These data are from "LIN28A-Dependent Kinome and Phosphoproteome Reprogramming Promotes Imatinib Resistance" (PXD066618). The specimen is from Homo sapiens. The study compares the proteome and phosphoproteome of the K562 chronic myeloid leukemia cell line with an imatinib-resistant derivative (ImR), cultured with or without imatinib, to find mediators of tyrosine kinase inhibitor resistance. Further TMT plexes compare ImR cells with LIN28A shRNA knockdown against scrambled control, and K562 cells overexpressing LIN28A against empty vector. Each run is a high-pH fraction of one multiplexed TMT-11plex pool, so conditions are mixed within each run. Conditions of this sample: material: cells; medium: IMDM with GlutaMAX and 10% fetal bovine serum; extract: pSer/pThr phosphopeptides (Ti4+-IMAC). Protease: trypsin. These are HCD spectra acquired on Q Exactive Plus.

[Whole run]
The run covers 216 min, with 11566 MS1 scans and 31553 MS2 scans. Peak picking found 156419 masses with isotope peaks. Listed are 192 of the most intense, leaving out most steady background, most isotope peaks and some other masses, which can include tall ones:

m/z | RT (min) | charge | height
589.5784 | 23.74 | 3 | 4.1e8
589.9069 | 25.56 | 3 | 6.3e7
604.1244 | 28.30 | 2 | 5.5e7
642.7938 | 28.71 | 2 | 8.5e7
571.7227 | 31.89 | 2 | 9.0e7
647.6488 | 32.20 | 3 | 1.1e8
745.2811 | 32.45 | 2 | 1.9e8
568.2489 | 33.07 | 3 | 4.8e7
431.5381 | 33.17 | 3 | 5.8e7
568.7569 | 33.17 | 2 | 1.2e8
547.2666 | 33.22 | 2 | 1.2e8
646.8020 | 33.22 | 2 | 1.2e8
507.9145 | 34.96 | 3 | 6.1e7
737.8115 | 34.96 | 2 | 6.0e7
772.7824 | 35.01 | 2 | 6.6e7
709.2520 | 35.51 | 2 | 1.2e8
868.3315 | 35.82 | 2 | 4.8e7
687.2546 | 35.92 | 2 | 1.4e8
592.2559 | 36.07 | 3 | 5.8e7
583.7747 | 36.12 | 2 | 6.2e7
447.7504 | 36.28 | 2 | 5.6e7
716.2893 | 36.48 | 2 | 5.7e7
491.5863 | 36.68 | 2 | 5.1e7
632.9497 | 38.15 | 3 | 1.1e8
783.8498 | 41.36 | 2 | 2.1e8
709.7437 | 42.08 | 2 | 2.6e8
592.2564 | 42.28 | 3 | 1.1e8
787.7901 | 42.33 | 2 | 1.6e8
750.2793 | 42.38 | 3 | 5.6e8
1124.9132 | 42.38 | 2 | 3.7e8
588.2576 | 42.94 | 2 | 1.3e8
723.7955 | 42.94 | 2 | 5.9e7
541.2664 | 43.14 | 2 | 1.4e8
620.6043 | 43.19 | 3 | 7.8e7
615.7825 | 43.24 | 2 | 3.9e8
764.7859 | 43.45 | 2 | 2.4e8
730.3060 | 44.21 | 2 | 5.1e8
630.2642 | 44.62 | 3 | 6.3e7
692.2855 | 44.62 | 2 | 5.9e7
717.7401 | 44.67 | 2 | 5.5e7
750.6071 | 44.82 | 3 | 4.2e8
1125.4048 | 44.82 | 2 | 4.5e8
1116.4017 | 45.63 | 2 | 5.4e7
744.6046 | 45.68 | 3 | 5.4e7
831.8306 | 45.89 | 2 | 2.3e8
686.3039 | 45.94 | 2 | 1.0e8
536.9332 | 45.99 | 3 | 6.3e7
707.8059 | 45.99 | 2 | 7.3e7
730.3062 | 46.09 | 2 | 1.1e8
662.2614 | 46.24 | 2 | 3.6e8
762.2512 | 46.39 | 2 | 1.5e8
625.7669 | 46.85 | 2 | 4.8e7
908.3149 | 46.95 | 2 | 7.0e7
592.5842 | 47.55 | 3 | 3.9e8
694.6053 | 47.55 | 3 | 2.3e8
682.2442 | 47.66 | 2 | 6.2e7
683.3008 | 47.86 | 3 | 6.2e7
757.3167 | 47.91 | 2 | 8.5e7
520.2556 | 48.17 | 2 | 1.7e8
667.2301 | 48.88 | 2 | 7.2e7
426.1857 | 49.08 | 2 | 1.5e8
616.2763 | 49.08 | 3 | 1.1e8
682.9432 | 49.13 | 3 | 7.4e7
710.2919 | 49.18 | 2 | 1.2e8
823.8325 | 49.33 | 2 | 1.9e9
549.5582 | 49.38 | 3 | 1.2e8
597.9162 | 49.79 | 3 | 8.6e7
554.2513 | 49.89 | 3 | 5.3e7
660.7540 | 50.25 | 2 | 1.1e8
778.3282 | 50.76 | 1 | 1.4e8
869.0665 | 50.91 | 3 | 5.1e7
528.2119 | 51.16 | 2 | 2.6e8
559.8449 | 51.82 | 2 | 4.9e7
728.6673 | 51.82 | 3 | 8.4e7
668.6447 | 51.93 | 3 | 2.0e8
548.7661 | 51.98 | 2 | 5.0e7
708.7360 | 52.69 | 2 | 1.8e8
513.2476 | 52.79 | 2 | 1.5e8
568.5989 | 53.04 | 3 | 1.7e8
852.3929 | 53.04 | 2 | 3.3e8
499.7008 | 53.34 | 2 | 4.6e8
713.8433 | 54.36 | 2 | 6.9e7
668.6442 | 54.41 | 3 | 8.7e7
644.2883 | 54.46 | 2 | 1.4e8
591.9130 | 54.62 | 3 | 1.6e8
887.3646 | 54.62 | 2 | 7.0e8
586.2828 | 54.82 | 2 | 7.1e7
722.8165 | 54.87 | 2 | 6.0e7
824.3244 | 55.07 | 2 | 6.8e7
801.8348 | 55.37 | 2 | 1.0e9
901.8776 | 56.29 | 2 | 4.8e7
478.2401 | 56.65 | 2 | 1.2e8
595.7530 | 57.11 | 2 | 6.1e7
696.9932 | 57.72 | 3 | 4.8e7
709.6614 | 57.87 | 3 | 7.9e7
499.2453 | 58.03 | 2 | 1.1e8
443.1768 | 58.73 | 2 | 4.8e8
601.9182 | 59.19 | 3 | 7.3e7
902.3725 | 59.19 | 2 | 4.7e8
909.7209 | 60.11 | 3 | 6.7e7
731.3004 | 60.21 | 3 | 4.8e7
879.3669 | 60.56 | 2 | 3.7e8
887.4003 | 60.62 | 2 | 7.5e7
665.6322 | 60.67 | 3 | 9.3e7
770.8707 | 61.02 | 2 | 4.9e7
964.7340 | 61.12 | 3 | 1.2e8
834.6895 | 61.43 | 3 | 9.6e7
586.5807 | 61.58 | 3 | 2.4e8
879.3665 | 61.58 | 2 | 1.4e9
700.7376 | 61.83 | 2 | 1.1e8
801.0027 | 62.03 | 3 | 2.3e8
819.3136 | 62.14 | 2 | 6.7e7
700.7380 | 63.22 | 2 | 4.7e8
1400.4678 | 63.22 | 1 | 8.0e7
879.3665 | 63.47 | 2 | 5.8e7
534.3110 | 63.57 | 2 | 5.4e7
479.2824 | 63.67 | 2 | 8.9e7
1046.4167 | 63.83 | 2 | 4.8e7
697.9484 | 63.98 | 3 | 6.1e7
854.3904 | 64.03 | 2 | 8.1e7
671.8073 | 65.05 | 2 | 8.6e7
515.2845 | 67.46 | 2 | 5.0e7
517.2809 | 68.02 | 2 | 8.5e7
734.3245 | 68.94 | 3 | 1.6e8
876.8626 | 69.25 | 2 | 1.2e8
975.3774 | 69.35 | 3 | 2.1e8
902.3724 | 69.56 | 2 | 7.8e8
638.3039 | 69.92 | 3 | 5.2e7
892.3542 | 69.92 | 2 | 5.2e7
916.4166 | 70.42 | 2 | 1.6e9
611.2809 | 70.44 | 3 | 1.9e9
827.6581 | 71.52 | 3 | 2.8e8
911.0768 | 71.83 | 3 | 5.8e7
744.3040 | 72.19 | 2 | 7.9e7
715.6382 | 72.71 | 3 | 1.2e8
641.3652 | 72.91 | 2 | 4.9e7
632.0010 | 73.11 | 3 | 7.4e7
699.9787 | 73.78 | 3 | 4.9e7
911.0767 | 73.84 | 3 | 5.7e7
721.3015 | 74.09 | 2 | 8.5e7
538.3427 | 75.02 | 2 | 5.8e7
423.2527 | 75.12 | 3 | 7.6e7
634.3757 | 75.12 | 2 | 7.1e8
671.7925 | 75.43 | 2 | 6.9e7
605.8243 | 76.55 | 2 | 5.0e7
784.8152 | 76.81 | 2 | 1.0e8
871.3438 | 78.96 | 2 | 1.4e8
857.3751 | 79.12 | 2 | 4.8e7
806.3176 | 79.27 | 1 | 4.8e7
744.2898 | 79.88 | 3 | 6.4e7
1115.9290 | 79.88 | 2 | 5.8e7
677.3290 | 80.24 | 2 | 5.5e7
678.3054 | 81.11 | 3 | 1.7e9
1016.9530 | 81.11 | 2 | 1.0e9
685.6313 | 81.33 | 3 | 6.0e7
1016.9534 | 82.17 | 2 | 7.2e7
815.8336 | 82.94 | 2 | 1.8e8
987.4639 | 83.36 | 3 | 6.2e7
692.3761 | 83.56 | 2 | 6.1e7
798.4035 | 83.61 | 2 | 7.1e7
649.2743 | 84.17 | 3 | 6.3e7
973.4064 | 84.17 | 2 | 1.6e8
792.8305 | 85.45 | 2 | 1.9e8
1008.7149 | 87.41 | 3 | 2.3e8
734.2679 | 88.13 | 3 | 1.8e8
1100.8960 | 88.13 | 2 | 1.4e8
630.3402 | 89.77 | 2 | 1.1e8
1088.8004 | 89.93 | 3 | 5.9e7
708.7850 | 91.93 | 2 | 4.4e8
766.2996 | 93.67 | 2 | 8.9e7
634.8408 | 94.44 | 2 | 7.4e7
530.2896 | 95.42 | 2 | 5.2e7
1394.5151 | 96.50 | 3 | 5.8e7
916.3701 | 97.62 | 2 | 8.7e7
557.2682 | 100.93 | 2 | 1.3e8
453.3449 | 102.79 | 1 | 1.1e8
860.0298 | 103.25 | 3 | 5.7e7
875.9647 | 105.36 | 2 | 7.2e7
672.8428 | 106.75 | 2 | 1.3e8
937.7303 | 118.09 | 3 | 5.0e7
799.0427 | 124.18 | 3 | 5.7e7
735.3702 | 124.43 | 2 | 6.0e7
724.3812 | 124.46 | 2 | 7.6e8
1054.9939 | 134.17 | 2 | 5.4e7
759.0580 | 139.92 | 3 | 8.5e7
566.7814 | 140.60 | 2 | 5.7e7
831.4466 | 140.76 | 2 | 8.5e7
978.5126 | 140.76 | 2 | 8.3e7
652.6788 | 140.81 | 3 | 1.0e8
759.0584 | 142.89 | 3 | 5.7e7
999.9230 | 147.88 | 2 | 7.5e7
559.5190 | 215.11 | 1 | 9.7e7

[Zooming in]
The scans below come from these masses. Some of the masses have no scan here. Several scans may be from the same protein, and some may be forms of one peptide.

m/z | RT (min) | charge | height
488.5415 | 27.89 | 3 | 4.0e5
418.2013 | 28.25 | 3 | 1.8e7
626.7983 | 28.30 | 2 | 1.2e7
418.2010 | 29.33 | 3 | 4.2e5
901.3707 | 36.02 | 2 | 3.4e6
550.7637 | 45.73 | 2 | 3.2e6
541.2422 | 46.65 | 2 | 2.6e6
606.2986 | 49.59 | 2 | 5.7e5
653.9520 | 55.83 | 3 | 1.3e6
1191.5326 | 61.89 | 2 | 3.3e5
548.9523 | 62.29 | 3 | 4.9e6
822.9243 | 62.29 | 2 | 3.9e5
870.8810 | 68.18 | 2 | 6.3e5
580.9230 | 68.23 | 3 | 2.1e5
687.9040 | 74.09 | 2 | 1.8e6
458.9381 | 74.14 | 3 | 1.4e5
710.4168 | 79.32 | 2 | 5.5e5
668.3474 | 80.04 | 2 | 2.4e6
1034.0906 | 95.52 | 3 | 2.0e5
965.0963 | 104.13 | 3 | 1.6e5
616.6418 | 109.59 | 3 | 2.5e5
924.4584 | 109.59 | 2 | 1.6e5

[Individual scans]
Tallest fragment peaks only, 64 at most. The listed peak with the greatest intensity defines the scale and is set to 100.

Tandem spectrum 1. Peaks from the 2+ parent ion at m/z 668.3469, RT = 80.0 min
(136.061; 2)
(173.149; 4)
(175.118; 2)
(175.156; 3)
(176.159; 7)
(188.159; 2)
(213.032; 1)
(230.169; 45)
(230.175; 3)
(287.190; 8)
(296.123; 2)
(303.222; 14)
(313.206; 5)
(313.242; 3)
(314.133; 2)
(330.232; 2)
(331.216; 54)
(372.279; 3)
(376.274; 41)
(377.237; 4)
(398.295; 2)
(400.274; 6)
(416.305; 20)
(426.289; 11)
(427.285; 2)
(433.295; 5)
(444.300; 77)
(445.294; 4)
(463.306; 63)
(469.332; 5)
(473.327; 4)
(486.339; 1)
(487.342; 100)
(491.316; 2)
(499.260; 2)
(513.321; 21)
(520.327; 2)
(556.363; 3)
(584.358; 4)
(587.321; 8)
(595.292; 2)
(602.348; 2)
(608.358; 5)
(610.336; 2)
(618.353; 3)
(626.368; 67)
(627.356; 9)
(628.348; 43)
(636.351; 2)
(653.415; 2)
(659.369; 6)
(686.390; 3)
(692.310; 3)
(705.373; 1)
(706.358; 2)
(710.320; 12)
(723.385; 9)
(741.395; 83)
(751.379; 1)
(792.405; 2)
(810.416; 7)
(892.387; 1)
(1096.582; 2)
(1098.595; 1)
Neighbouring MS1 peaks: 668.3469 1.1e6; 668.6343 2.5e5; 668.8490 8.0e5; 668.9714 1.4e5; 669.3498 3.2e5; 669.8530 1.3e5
Likeliest peptide: (+229.16)-TLC(+47.98)DYSK(+229.16) (0.90)
Peak assignments: 376.274 y1, 463.306 y2, 626.368 y3, 741.395 y4, 892.387 y5, 331.216 b1, 444.300 b2, 595.292 b3, 710.320 b4, 445.294 y2-H2O, 608.358 y3-H2O, 723.385 y4-H2O, 426.289 b2-H2O, 692.310 b4-H2O, 303.222 a1, 416.305 a2, 230.169 whole tag

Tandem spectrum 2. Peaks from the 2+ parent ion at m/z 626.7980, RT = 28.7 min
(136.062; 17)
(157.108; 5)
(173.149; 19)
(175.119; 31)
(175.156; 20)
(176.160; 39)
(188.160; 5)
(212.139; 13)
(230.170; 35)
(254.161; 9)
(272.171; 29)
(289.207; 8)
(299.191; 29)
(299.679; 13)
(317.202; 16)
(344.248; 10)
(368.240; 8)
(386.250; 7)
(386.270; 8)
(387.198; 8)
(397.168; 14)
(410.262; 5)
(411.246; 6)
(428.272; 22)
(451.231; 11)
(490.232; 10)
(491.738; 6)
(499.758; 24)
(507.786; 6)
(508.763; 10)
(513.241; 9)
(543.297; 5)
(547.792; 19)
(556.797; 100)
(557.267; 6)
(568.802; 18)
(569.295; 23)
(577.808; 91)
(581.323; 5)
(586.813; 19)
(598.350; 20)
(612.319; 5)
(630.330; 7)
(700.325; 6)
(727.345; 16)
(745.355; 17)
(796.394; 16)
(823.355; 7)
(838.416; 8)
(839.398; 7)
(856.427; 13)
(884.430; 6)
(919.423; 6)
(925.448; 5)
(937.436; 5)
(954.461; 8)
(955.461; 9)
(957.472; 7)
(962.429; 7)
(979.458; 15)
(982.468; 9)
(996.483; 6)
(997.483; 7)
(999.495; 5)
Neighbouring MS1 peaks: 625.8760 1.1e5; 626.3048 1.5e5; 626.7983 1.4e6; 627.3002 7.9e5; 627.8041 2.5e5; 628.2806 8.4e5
Likeliest peptide: (+229.16)-S(+79.97)PESDRPR (0.99)
Peak assignments: 175.119 y1, 272.171 y2, 428.272 y3, 543.297 y4, 630.330 y5, 856.427 y7, 397.168 b1, 157.108 y1-H2O, 254.161 y2-H2O, 410.262 y3-H2O, 411.246 y3-NH3, 838.416 y7-H2O, 839.398 y7-NH3, 612.319 b4-H3PO4, 727.345 b5-H3PO4, 577.808 precursor-H3PO4++, 230.170 whole tag

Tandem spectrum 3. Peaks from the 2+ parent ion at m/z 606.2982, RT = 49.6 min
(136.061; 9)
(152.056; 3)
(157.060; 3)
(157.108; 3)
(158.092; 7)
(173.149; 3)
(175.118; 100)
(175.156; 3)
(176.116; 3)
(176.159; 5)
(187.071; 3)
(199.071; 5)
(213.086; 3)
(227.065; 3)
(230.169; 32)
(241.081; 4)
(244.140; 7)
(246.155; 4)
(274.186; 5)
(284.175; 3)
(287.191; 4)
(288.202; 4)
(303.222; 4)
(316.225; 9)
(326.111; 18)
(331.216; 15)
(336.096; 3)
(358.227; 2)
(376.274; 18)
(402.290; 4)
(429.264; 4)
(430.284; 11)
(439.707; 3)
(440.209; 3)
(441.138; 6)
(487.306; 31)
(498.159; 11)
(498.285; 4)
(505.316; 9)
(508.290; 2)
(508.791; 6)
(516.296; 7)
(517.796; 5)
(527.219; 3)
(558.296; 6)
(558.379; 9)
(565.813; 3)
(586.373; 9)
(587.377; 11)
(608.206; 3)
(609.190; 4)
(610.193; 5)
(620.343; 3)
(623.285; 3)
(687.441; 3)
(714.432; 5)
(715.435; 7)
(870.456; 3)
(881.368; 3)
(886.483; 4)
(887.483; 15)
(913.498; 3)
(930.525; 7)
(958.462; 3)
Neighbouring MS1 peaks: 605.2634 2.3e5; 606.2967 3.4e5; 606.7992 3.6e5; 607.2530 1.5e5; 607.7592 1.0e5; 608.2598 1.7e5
Likeliest peptide: (+229.16)-TVGVQGDC(+47.98)R (0.90)
Peak assignments: 175.118 y1, 326.111 y2, 441.138 y3, 498.159 y4, 881.368 y8, 331.216 b1, 430.284 b2, 487.306 b3, 586.373 b4, 714.432 b5, 886.483 b7, 157.108 y1-H2O, 158.092 y1-NH3, 608.206 y5-H2O, 609.190 y5-NH3, 303.222 a1, 402.290 a2, 558.379 a4, 230.169 whole tag

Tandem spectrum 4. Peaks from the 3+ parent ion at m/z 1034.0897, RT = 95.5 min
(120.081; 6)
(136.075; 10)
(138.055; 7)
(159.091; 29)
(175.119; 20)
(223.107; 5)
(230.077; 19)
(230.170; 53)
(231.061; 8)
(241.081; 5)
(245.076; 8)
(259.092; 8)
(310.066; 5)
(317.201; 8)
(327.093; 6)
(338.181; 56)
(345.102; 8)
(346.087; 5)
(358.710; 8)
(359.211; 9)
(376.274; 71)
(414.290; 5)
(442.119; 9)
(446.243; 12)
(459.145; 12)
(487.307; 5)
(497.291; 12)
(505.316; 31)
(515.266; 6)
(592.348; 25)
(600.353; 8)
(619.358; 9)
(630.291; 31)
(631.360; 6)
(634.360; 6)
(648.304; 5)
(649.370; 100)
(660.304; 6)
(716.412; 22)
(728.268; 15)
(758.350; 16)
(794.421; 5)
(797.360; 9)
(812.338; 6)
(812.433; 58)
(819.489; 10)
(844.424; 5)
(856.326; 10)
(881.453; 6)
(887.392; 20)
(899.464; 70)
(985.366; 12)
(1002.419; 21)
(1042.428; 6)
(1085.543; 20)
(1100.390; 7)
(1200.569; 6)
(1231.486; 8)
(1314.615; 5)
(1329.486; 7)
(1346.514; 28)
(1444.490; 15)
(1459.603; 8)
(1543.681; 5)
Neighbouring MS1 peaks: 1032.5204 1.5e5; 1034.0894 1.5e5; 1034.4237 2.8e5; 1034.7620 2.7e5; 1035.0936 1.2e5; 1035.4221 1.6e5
Likeliest peptide: (+229.16)-SES(+79.97)DQEDNDDINDNDWSYGSEK(+229.16) (0.99)
Peak assignments: 376.274 y1, 505.316 y2, 592.348 y3, 649.370 y4, 812.433 y5, 899.464 y6, 1085.543 y7, 1200.569 y8, 1314.615 y9, 1543.681 y11, 317.201 b1, 446.243 b2, 728.268 b4, 856.326 b5, 985.366 b6, 1100.390 b7, 1444.490 b10, 487.307 y2-H2O, 631.360 y4-H2O, 794.421 y5-H2O, 881.453 y6-H2O, 515.266 b3-H3PO4, 630.291 b4-H3PO4, 758.350 b5-H3PO4, 887.392 b6-H3PO4, 1002.419 b7-H3PO4, 1231.486 b9-H3PO4, 1346.514 b10-H3PO4, 1459.603 b11-H3PO4, 230.077 DN internal, 231.061 DD internal, 245.076 ED internal, 345.102 DND internal, 459.145 NDND internal, 136.075 Imm-Y, 159.091 Imm-W, 230.170 whole tag

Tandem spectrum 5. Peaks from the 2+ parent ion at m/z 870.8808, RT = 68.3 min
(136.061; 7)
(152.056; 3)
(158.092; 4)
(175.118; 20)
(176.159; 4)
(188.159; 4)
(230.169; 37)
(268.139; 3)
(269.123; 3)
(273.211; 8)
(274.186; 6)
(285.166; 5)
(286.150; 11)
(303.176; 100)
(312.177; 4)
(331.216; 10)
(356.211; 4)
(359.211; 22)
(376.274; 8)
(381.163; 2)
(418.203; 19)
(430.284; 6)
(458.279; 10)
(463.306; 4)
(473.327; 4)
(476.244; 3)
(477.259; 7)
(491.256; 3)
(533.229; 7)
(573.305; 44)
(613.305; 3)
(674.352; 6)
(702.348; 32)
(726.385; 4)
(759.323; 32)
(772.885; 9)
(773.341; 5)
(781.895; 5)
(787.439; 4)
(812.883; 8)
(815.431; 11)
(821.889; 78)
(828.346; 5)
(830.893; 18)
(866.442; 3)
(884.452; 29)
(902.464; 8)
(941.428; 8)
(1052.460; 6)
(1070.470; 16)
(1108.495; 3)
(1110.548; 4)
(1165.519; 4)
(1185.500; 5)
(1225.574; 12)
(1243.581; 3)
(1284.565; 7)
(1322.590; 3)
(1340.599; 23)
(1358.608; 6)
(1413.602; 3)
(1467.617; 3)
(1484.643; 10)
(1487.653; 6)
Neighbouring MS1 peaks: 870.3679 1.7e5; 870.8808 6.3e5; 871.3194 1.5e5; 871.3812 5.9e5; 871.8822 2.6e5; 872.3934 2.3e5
Likeliest peptide: (+229.16)-EVDEIS(+79.97)PEDDQR (0.99)
Peak assignments: 175.118 y1, 303.176 y2, 418.203 y3, 533.229 y4, 759.323 y6, 359.211 b1, 458.279 b2, 573.305 b3, 702.348 b4, 815.431 b5, 158.092 y1-NH3, 285.166 y2-H2O, 286.150 y2-NH3, 828.346 y7-H3PO4, 941.428 y8-H3PO4, 1070.470 y9-H3PO4, 1185.500 y10-H3PO4, 1284.565 y11-H3PO4, 884.452 b6-H3PO4, 1110.548 b8-H3PO4, 1225.574 b9-H3PO4, 1340.599 b10-H3PO4, 331.216 a1, 430.284 a2, 674.352 a4, 787.439 a5, 821.889 precursor-H3PO4++, 230.169 whole tag

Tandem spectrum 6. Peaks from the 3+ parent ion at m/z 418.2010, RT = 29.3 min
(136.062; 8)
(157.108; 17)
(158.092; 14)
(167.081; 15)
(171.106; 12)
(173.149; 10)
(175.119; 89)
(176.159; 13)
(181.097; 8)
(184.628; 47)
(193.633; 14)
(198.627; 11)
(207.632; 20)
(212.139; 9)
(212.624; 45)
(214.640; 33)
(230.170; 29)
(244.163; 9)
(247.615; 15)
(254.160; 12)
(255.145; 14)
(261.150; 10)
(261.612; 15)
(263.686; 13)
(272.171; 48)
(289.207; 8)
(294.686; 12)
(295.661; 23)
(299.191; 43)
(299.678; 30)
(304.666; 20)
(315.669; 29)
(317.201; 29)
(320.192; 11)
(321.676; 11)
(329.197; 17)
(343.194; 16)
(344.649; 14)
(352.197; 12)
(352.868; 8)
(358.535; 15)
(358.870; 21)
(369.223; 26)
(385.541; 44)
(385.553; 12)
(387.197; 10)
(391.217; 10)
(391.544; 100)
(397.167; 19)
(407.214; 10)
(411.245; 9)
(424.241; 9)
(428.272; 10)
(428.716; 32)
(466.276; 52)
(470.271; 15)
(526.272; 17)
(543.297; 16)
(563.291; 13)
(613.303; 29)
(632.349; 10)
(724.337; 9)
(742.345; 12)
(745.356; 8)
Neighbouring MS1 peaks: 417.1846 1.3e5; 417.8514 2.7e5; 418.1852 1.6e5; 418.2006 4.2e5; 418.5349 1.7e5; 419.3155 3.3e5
Same neutral mass as scan 2, at another charge. Recurring here: scan 2's b1, y1, y2, y3 and y4.
Likeliest peptide: (+229.16)-S(+79.97)PESDRPR (0.99)
Peak assignments: 175.119 y1, 272.171 y2, 428.272 y3, 214.640 y3++, 543.297 y4, 315.669 y5++, 428.716 y7++, 397.167 b1, 157.108 y1-H2O, 158.092 y1-NH3, 254.160 y2-H2O, 255.145 y2-NH3, 411.245 y3-NH3, 526.272 y4-NH3, 613.303 y5-NH3, 742.345 y6-NH3, 385.541 precursor-H3PO4+++, 230.170 whole tag

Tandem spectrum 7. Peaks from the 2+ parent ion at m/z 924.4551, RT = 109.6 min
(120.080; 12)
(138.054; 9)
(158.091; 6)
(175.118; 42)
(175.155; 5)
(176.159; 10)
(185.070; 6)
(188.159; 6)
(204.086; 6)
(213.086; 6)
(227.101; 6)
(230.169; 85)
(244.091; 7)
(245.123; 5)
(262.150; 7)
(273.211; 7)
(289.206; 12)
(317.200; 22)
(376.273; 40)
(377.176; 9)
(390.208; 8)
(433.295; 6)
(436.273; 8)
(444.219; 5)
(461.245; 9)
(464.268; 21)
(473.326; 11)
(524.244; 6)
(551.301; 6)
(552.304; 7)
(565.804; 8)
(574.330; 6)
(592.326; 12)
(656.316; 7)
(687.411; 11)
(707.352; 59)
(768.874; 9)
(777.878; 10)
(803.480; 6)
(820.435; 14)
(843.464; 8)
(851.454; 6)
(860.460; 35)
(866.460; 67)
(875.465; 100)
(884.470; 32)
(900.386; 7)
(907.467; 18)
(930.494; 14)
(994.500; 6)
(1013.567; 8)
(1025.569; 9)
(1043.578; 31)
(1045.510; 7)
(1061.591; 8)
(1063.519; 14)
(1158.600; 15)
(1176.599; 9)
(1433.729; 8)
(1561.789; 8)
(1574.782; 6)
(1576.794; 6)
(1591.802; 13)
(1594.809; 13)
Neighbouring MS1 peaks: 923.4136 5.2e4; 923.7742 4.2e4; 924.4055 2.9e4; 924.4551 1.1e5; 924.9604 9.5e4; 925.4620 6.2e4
Likeliest peptide: (+229.16)-SFQDLSSS(+79.97)ILAQSR (0.95)
Peak assignments: 175.118 y1, 262.150 y2, 390.208 y3, 461.245 y4, 574.330 y5, 687.411 y6, 317.200 b1, 464.268 b2, 592.326 b3, 707.352 b4, 820.435 b5, 907.467 b6, 994.500 b7, 158.091 y1-NH3, 245.123 y2-NH3, 444.219 y4-NH3, 843.464 y8-H3PO4, 930.494 y9-H3PO4, 1043.578 y10-H3PO4, 1158.600 y11-H3PO4, 1433.729 y13-H3PO4, 1063.519 b8-H3PO4, 1176.599 b9-H3PO4, 289.206 a1, 436.273 a2, 875.465 precursor-H3PO4++, 244.091 QD internal, 120.080 Imm-F, 230.169 whole tag

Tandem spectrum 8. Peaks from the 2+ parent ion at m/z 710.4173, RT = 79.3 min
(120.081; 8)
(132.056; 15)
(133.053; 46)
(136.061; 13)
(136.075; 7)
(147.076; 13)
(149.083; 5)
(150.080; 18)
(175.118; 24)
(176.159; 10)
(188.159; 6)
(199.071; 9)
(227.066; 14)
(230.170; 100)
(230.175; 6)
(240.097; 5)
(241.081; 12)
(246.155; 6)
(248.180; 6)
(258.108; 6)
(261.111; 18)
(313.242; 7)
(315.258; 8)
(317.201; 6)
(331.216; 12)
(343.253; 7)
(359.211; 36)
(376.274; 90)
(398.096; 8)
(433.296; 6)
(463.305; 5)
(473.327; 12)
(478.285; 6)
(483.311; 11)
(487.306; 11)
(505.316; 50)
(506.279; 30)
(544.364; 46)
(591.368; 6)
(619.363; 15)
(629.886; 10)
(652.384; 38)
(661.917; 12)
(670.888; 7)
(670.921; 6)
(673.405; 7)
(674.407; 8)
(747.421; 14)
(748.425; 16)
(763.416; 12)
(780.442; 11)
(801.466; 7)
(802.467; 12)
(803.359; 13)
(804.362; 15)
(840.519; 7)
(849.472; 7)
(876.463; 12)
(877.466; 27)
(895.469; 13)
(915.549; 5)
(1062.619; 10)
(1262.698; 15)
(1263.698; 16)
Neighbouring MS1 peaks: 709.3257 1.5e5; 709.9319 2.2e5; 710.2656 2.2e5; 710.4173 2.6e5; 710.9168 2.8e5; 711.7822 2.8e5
Likeliest peptide: (+229.16)-EFIQEPAK(+229.16) (0.99)
Peak assignments: 376.274 y1, 544.364 y3, 673.405 y4, 801.466 y5, 359.211 b1, 506.279 b2, 619.363 b3, 747.421 b4, 876.463 b5, 331.216 a1, 478.285 a2, 591.368 a3, 120.081 Imm-F, 230.170 whole tag

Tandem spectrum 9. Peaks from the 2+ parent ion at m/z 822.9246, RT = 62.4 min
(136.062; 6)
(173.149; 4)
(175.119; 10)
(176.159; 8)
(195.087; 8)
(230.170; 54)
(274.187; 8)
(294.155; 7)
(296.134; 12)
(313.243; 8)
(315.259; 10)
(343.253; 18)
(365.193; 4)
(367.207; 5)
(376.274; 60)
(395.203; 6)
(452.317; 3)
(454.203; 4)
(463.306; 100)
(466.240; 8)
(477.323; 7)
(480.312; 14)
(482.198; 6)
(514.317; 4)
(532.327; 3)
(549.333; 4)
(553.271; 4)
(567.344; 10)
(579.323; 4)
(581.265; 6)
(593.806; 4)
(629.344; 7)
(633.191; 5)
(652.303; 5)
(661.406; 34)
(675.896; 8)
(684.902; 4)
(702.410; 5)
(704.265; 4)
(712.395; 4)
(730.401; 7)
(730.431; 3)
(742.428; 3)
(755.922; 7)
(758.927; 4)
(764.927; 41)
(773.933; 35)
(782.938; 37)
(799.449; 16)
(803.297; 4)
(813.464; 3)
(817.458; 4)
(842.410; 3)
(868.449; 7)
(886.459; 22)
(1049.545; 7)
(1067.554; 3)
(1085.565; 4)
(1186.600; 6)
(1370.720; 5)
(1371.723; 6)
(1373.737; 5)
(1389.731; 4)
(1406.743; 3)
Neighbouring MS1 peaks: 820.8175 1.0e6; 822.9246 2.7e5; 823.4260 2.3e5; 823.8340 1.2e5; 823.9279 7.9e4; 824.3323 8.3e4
Likeliest peptide: (+229.16)-LHSYSS(+79.97)PSTK(+229.16) (0.85) / (+229.16)-LHSYS(+79.97)SPSTK(+229.16) (0.15)
Peak assignments (first sequence): 376.274 y1, 477.323 y2, 661.406 y4, 343.253 b1, 480.312 b2, 567.344 b3, 730.401 b4, 730.431 y5-H3PO4, 817.458 y6-H3PO4, 1067.554 y8-H3PO4, 549.333 b3-H2O, 712.395 b4-H2O, 886.459 b6-H3PO4, 315.259 a1, 452.317 a2, 702.410 a4, 773.933 precursor-H3PO4++, 230.170 whole tag

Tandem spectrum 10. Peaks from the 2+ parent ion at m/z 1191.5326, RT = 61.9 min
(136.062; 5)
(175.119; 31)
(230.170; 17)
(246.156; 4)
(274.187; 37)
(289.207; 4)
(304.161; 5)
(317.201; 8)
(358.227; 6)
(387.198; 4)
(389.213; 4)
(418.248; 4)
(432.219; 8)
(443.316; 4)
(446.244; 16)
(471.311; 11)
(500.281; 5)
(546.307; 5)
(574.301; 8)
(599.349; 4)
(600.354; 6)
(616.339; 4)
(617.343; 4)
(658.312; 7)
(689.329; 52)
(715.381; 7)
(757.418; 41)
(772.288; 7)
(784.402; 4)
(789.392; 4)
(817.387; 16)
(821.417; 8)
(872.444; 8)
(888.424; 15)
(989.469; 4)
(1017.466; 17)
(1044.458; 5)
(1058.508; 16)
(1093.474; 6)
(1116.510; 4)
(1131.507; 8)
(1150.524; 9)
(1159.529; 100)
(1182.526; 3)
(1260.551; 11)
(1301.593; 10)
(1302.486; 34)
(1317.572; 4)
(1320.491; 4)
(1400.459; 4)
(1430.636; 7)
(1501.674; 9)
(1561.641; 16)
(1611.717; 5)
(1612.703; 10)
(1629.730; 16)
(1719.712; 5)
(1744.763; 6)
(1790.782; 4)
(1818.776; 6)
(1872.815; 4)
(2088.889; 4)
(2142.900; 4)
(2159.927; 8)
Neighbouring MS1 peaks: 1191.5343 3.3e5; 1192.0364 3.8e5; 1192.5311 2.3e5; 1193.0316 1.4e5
Likeliest peptide: (+229.16)-SEQDQAENEGEDSAVLM(+15.99)ER (0.99)
Peak assignments: 175.119 y1, 304.161 y2, 821.417 y7, 317.201 b1, 446.244 b2, 574.301 b3, 689.329 b4, 817.387 b5, 888.424 b6, 1017.466 b7, 1131.507 b8, 1260.551 b9, 1317.572 b10, 1561.641 b12, 1719.712 b14, 1818.776 b15, 387.198 y3-CH4SO, 500.281 y4-CH4SO, 599.349 y5-CH4SO, 757.418 y7-CH4SO, 872.444 y8-CH4SO, 1058.508 y10-CH4SO, 1301.593 y12-CH4SO, 1430.636 y13-CH4SO, 1501.674 y14-CH4SO, 1629.730 y15-CH4SO, 1744.763 y16-CH4SO, 1872.815 y17-CH4SO, 289.207 a1, 418.248 a2, 546.307 a3, 789.392 a5, 989.469 a7, 1790.782 a15, 1159.529 precursor-CH4SO++, 1182.526 precursor-H2O++, 230.170 whole tag

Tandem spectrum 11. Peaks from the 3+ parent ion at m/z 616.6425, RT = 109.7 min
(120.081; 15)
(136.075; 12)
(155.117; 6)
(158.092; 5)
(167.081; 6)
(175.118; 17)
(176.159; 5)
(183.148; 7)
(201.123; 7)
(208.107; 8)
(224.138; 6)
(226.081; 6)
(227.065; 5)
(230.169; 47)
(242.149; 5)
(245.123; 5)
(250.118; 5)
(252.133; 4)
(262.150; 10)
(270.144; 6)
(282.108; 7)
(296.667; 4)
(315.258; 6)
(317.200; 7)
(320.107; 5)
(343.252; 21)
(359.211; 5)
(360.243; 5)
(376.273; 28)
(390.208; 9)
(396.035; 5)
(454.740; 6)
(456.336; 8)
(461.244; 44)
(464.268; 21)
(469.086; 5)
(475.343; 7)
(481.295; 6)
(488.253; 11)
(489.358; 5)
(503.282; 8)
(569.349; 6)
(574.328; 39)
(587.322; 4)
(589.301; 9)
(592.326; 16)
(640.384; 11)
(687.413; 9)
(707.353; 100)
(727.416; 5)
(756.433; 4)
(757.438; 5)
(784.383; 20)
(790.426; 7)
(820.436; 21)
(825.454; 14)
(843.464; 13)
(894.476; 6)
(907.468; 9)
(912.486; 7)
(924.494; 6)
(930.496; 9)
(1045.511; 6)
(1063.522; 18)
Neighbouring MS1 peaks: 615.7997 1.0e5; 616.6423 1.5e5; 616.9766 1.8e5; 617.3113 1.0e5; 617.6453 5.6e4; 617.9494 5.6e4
Same neutral mass as scan 7, in a different charge state and at about the same time. Recurring here: scan 7's b5, b6, y1, y2, y3, y4, y5 and y6.
Likeliest peptide: (+229.16)-SFQDLSSS(+79.97)ILAQSR (0.85) / (+229.16)-SFQDLSS(+79.97)SILAQSR (0.15)
Peak assignments (first sequence): 175.118 y1, 262.150 y2, 390.208 y3, 461.244 y4, 574.328 y5, 687.413 y6, 317.200 b1, 464.268 b2, 592.326 b3, 707.353 b4, 820.436 b5, 907.468 b6, 158.092 y1-NH3, 245.123 y2-NH3, 756.433 y7-H3PO4, 843.464 y8-H3PO4, 930.496 y9-H3PO4, 1063.522 b8-H3PO4, 201.123 LS internal, 120.081 Imm-F, 230.169 whole tag

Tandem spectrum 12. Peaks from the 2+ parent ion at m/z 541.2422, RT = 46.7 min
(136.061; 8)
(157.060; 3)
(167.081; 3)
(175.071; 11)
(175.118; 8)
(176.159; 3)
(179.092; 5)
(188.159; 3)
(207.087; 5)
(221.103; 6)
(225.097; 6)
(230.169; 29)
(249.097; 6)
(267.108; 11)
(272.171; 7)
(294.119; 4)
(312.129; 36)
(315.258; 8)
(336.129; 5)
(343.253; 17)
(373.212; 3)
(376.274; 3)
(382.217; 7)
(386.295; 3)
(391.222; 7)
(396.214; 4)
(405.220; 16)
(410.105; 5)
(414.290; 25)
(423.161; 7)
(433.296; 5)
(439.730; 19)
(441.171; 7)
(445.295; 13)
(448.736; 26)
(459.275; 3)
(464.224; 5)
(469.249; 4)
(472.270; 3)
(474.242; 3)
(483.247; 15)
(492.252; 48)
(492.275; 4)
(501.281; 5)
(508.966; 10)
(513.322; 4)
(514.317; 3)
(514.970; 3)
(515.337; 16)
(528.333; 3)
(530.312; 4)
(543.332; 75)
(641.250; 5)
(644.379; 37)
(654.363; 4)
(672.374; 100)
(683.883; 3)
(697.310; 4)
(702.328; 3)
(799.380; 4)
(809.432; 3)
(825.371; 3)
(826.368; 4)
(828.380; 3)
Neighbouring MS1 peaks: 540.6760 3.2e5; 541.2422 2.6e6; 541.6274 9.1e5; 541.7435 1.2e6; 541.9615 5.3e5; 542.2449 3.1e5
Likeliest peptide: (+229.16)-LAEEHS(+79.97)S (0.95) / (+229.16)-LAEEHSS(+79.97) (0.05)
Peak assignments (first sequence): 410.105 y3, 343.253 b1, 414.290 b2, 543.332 b3, 672.374 b4, 809.432 b5, 405.220 b5++, 175.071 y2-H3PO4, 312.129 y3-H3PO4, 441.171 y4-H3PO4, 641.250 y6-H3PO4, 654.363 b4-H2O, 396.214 b5-H2O++, 439.730 b6-H3PO4++, 315.258 a1, 386.295 a2, 515.337 a3, 644.379 a4, 492.252 precursor-H3PO4++, 249.097 EH-H2O internal, 267.108 EH internal, 230.169 whole tag

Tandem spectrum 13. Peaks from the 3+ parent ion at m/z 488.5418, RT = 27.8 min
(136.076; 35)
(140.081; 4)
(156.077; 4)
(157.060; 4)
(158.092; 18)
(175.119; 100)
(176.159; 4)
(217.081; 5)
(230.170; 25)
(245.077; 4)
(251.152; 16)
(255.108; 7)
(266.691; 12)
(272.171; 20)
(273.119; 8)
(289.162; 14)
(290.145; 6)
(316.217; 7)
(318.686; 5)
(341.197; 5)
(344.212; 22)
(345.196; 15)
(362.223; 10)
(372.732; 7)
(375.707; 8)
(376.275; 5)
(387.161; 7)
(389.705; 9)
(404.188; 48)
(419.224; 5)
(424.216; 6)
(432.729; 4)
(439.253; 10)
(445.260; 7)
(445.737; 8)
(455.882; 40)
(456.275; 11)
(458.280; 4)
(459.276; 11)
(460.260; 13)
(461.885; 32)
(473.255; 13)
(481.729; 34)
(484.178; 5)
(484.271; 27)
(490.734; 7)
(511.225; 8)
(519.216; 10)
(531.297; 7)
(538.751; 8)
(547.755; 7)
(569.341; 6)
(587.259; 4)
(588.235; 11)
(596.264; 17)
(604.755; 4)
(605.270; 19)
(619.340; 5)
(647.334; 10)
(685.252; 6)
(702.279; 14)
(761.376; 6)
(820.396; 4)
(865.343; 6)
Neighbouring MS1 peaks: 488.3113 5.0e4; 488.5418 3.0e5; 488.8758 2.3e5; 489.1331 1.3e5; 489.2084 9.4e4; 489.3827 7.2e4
Likeliest peptide: (+229.16)-DRYNS(+79.97)DNDR (0.99)
Peak assignments: 175.119 y1, 290.145 y2, 404.188 y3, 519.216 y4, 345.196 b1, 251.152 b2++, 389.705 b4++, 158.092 y1-NH3, 273.119 y2-NH3, 387.161 y3-NH3, 588.235 y5-H3PO4, 702.279 y6-H3PO4, 865.343 y7-H3PO4, 511.225 y8-H3PO4++, 484.271 b2-NH3, 647.334 b3-NH3, 761.376 b4-NH3, 424.216 b5-H3PO4++, 481.729 b6-H3PO4++, 538.751 b7-H3PO4++, 596.264 b8-H3PO4++, 455.882 precursor-H3PO4+++, 136.076 Imm-Y, 230.170 whole tag

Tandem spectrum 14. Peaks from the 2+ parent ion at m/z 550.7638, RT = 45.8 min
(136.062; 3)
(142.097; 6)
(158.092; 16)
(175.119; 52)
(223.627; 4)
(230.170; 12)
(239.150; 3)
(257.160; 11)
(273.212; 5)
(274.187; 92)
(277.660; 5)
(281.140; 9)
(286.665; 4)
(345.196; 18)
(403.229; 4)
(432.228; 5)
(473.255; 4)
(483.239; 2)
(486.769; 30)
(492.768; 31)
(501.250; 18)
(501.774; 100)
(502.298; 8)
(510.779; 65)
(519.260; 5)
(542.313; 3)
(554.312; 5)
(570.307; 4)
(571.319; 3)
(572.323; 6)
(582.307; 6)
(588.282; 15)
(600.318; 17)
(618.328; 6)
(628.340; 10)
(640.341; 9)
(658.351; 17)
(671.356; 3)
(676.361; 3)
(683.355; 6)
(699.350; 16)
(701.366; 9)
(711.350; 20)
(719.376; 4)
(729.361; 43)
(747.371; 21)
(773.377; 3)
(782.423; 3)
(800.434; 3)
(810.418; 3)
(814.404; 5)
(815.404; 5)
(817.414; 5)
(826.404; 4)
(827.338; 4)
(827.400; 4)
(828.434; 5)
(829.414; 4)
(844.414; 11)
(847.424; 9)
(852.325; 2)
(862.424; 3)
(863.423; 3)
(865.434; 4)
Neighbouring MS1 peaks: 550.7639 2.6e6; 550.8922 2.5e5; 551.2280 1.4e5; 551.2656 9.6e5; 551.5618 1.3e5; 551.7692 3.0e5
Likeliest peptide: (+229.16)-DSS(+79.97)VEVR (0.98)
Peak assignments: 175.119 y1, 274.187 y2, 403.229 y3, 502.298 y4, 345.196 b1, 432.228 b2, 827.338 b5, 158.092 y1-NH3, 257.160 y2-NH3, 571.319 y5-H3PO4, 658.351 y6-H3PO4, 501.250 b3-H3PO4, 600.318 b4-H3PO4, 729.361 b5-H3PO4, 828.434 b6-H3PO4, 501.774 precursor-H3PO4++, 230.170 whole tag

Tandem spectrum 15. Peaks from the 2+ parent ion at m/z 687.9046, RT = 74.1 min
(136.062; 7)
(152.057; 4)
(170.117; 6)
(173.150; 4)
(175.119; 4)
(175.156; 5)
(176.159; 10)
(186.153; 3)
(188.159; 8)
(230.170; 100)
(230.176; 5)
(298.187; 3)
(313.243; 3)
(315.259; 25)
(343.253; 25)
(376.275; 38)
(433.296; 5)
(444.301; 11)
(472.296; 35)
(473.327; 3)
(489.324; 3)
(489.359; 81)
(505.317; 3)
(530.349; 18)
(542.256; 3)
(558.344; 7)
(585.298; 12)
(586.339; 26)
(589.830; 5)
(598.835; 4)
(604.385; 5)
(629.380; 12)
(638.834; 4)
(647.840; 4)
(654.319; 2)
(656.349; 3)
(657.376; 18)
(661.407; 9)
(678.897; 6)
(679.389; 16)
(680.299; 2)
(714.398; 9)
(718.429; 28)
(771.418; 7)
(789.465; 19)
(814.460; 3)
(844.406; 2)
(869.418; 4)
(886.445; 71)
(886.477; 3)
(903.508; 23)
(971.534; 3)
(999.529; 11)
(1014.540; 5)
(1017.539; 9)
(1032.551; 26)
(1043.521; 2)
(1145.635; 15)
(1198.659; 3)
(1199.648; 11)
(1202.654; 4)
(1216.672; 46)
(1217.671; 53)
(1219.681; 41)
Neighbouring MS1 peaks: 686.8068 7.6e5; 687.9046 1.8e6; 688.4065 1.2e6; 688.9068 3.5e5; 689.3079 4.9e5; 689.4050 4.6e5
Likeliest peptide: (+229.16)-LENAGGDLK(+229.16) (0.99)
Peak assignments: 376.275 y1, 489.359 y2, 604.385 y3, 661.407 y4, 718.429 y5, 789.465 y6, 903.508 y7, 1032.551 y8, 343.253 b1, 472.296 b2, 586.339 b3, 657.376 b4, 714.398 b5, 771.418 b6, 886.445 b7, 999.529 b8, 886.477 y7-NH3, 1014.540 y8-H2O, 869.418 b7-NH3, 315.259 a1, 444.301 a2, 558.344 a3, 629.380 a4, 971.534 a8, 678.897 precursor-H2O++, 679.389 precursor-NH3++, 230.170 whole tag

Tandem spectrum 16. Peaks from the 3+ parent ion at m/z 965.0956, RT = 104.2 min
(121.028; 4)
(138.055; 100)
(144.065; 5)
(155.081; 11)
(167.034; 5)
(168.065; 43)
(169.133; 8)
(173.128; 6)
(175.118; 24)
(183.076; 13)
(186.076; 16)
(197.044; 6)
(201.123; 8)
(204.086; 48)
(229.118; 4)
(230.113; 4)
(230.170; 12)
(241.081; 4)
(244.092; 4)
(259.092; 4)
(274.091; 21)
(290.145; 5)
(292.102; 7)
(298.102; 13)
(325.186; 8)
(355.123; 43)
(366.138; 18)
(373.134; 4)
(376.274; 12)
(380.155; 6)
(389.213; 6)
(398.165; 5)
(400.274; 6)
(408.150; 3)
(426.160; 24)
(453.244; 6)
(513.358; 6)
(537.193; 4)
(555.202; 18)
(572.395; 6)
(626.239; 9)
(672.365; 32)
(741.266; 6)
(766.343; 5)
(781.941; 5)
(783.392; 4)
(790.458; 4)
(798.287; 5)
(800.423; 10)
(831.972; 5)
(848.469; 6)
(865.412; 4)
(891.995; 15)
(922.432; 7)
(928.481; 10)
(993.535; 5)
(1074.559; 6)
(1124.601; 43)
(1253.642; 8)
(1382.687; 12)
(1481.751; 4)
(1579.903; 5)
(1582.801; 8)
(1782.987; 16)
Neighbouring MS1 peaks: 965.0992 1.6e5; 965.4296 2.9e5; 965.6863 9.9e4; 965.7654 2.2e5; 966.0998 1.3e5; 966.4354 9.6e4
Likeliest peptide: (+42.01)-S(+79.97)ADGAEADGSTQVTVEEPVQQPSVVDR (0.99)
Peak assignments: 175.118 y1, 290.145 y2, 389.213 y3, 672.365 y6, 800.423 y7, 928.481 y8, 1124.601 y10, 1253.642 y11, 1382.687 y12, 1481.751 y13, 1582.801 y14, 783.392 y7-NH3, 183.076 b2-H3PO4, 298.102 b3-H3PO4, 355.123 b4-H3PO4, 426.160 b5-H3PO4, 555.202 b6-H3PO4, 626.239 b7-H3PO4, 741.266 b8-H3PO4, 798.287 b9-H3PO4, 244.092 ADG internal, 325.186 PVQ internal, 373.134 DGAE internal, 453.244 PVQQ internal

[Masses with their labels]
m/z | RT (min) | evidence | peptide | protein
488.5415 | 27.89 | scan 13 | (+229.16)-DRYNS(+79.97)DNDR | RBM15
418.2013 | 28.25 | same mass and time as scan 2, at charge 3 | (+229.16)-S(+79.97)PESDRPR | RBM15
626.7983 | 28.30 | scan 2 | (+229.16)-S(+79.97)PESDRPR | RBM15
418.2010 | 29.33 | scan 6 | (+229.16)-S(+79.97)PESDRPR | RBM15
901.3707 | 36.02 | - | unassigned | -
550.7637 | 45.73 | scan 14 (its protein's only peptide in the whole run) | (+229.16)-DSS(+79.97)VEVR | EIF3D (rests on one peptide)
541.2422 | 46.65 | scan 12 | (+229.16)-LAEEHS(+79.97)S (site uncertain) | ATP5F1B
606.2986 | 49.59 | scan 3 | (+229.16)-TVGVQGDC(+47.98)R | GMPS
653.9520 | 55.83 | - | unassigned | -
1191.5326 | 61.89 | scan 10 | (+229.16)-SEQDQAENEGEDSAVLM(+15.99)ER | EIF3CL (or a close relative)
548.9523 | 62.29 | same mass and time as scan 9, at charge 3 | (+229.16)-LHSYSS(+79.97)PSTK(+229.16) (site uncertain) | RBM15
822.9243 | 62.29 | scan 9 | (+229.16)-LHSYSS(+79.97)PSTK(+229.16) (site uncertain) | RBM15
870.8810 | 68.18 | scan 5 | (+229.16)-EVDEIS(+79.97)PEDDQR | RBM15
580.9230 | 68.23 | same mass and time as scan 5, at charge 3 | (+229.16)-EVDEIS(+79.97)PEDDQR | RBM15
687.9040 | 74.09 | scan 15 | (+229.16)-LENAGGDLK(+229.16) | GMPS
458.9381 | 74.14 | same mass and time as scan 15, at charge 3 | (+229.16)-LENAGGDLK(+229.16) | GMPS
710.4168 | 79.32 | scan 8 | (+229.16)-EFIQEPAK(+229.16) | PRMT5
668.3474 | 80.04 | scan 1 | (+229.16)-TLC(+47.98)DYSK(+229.16) | PRMT5
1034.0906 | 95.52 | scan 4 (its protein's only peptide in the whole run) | (+229.16)-SES(+79.97)DQEDNDDINDNDWSYGSEK(+229.16) | ATXN7L3 (rests on one peptide)
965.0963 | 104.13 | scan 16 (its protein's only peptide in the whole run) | (+42.01)-S(+79.97)ADGAEADGSTQVTVEEPVQQPSVVDR | PLIN3 (rests on one peptide)
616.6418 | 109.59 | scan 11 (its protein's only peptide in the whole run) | (+229.16)-SFQDLSSS(+79.97)ILAQSR (site uncertain) | PLIN3 (rests on one peptide)
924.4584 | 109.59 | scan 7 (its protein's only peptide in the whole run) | (+229.16)-SFQDLSSS(+79.97)ILAQSR | PLIN3 (rests on one peptide)

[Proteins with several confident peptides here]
- Scans 1 and 8: 2 peptides of Protein arginine N-methyltransferase 5 (PRMT5, O14744). These scans cover residues 53-60 and 194-200 of its 637 residues.
- Scans 2, 5, 6, 9 and 13: 4 peptides of RNA-binding protein 15 (RBM15, Q96T37). These scans cover residues 123-132, 360-371, 656-663 and 682-690 of its 977 residues.
- Scans 3 and 15: 2 peptides of GMP synthase [glutamine-hydrolyzing] (GMPS, P49915). These scans cover residues 10-18 and 516-524 of its 693 residues.
- Scans 7, 11 and 16: 2 peptides of Perilipin-3 (PLIN3, O60664). These scans cover residues 2-28 and 378-391 of its 434 residues.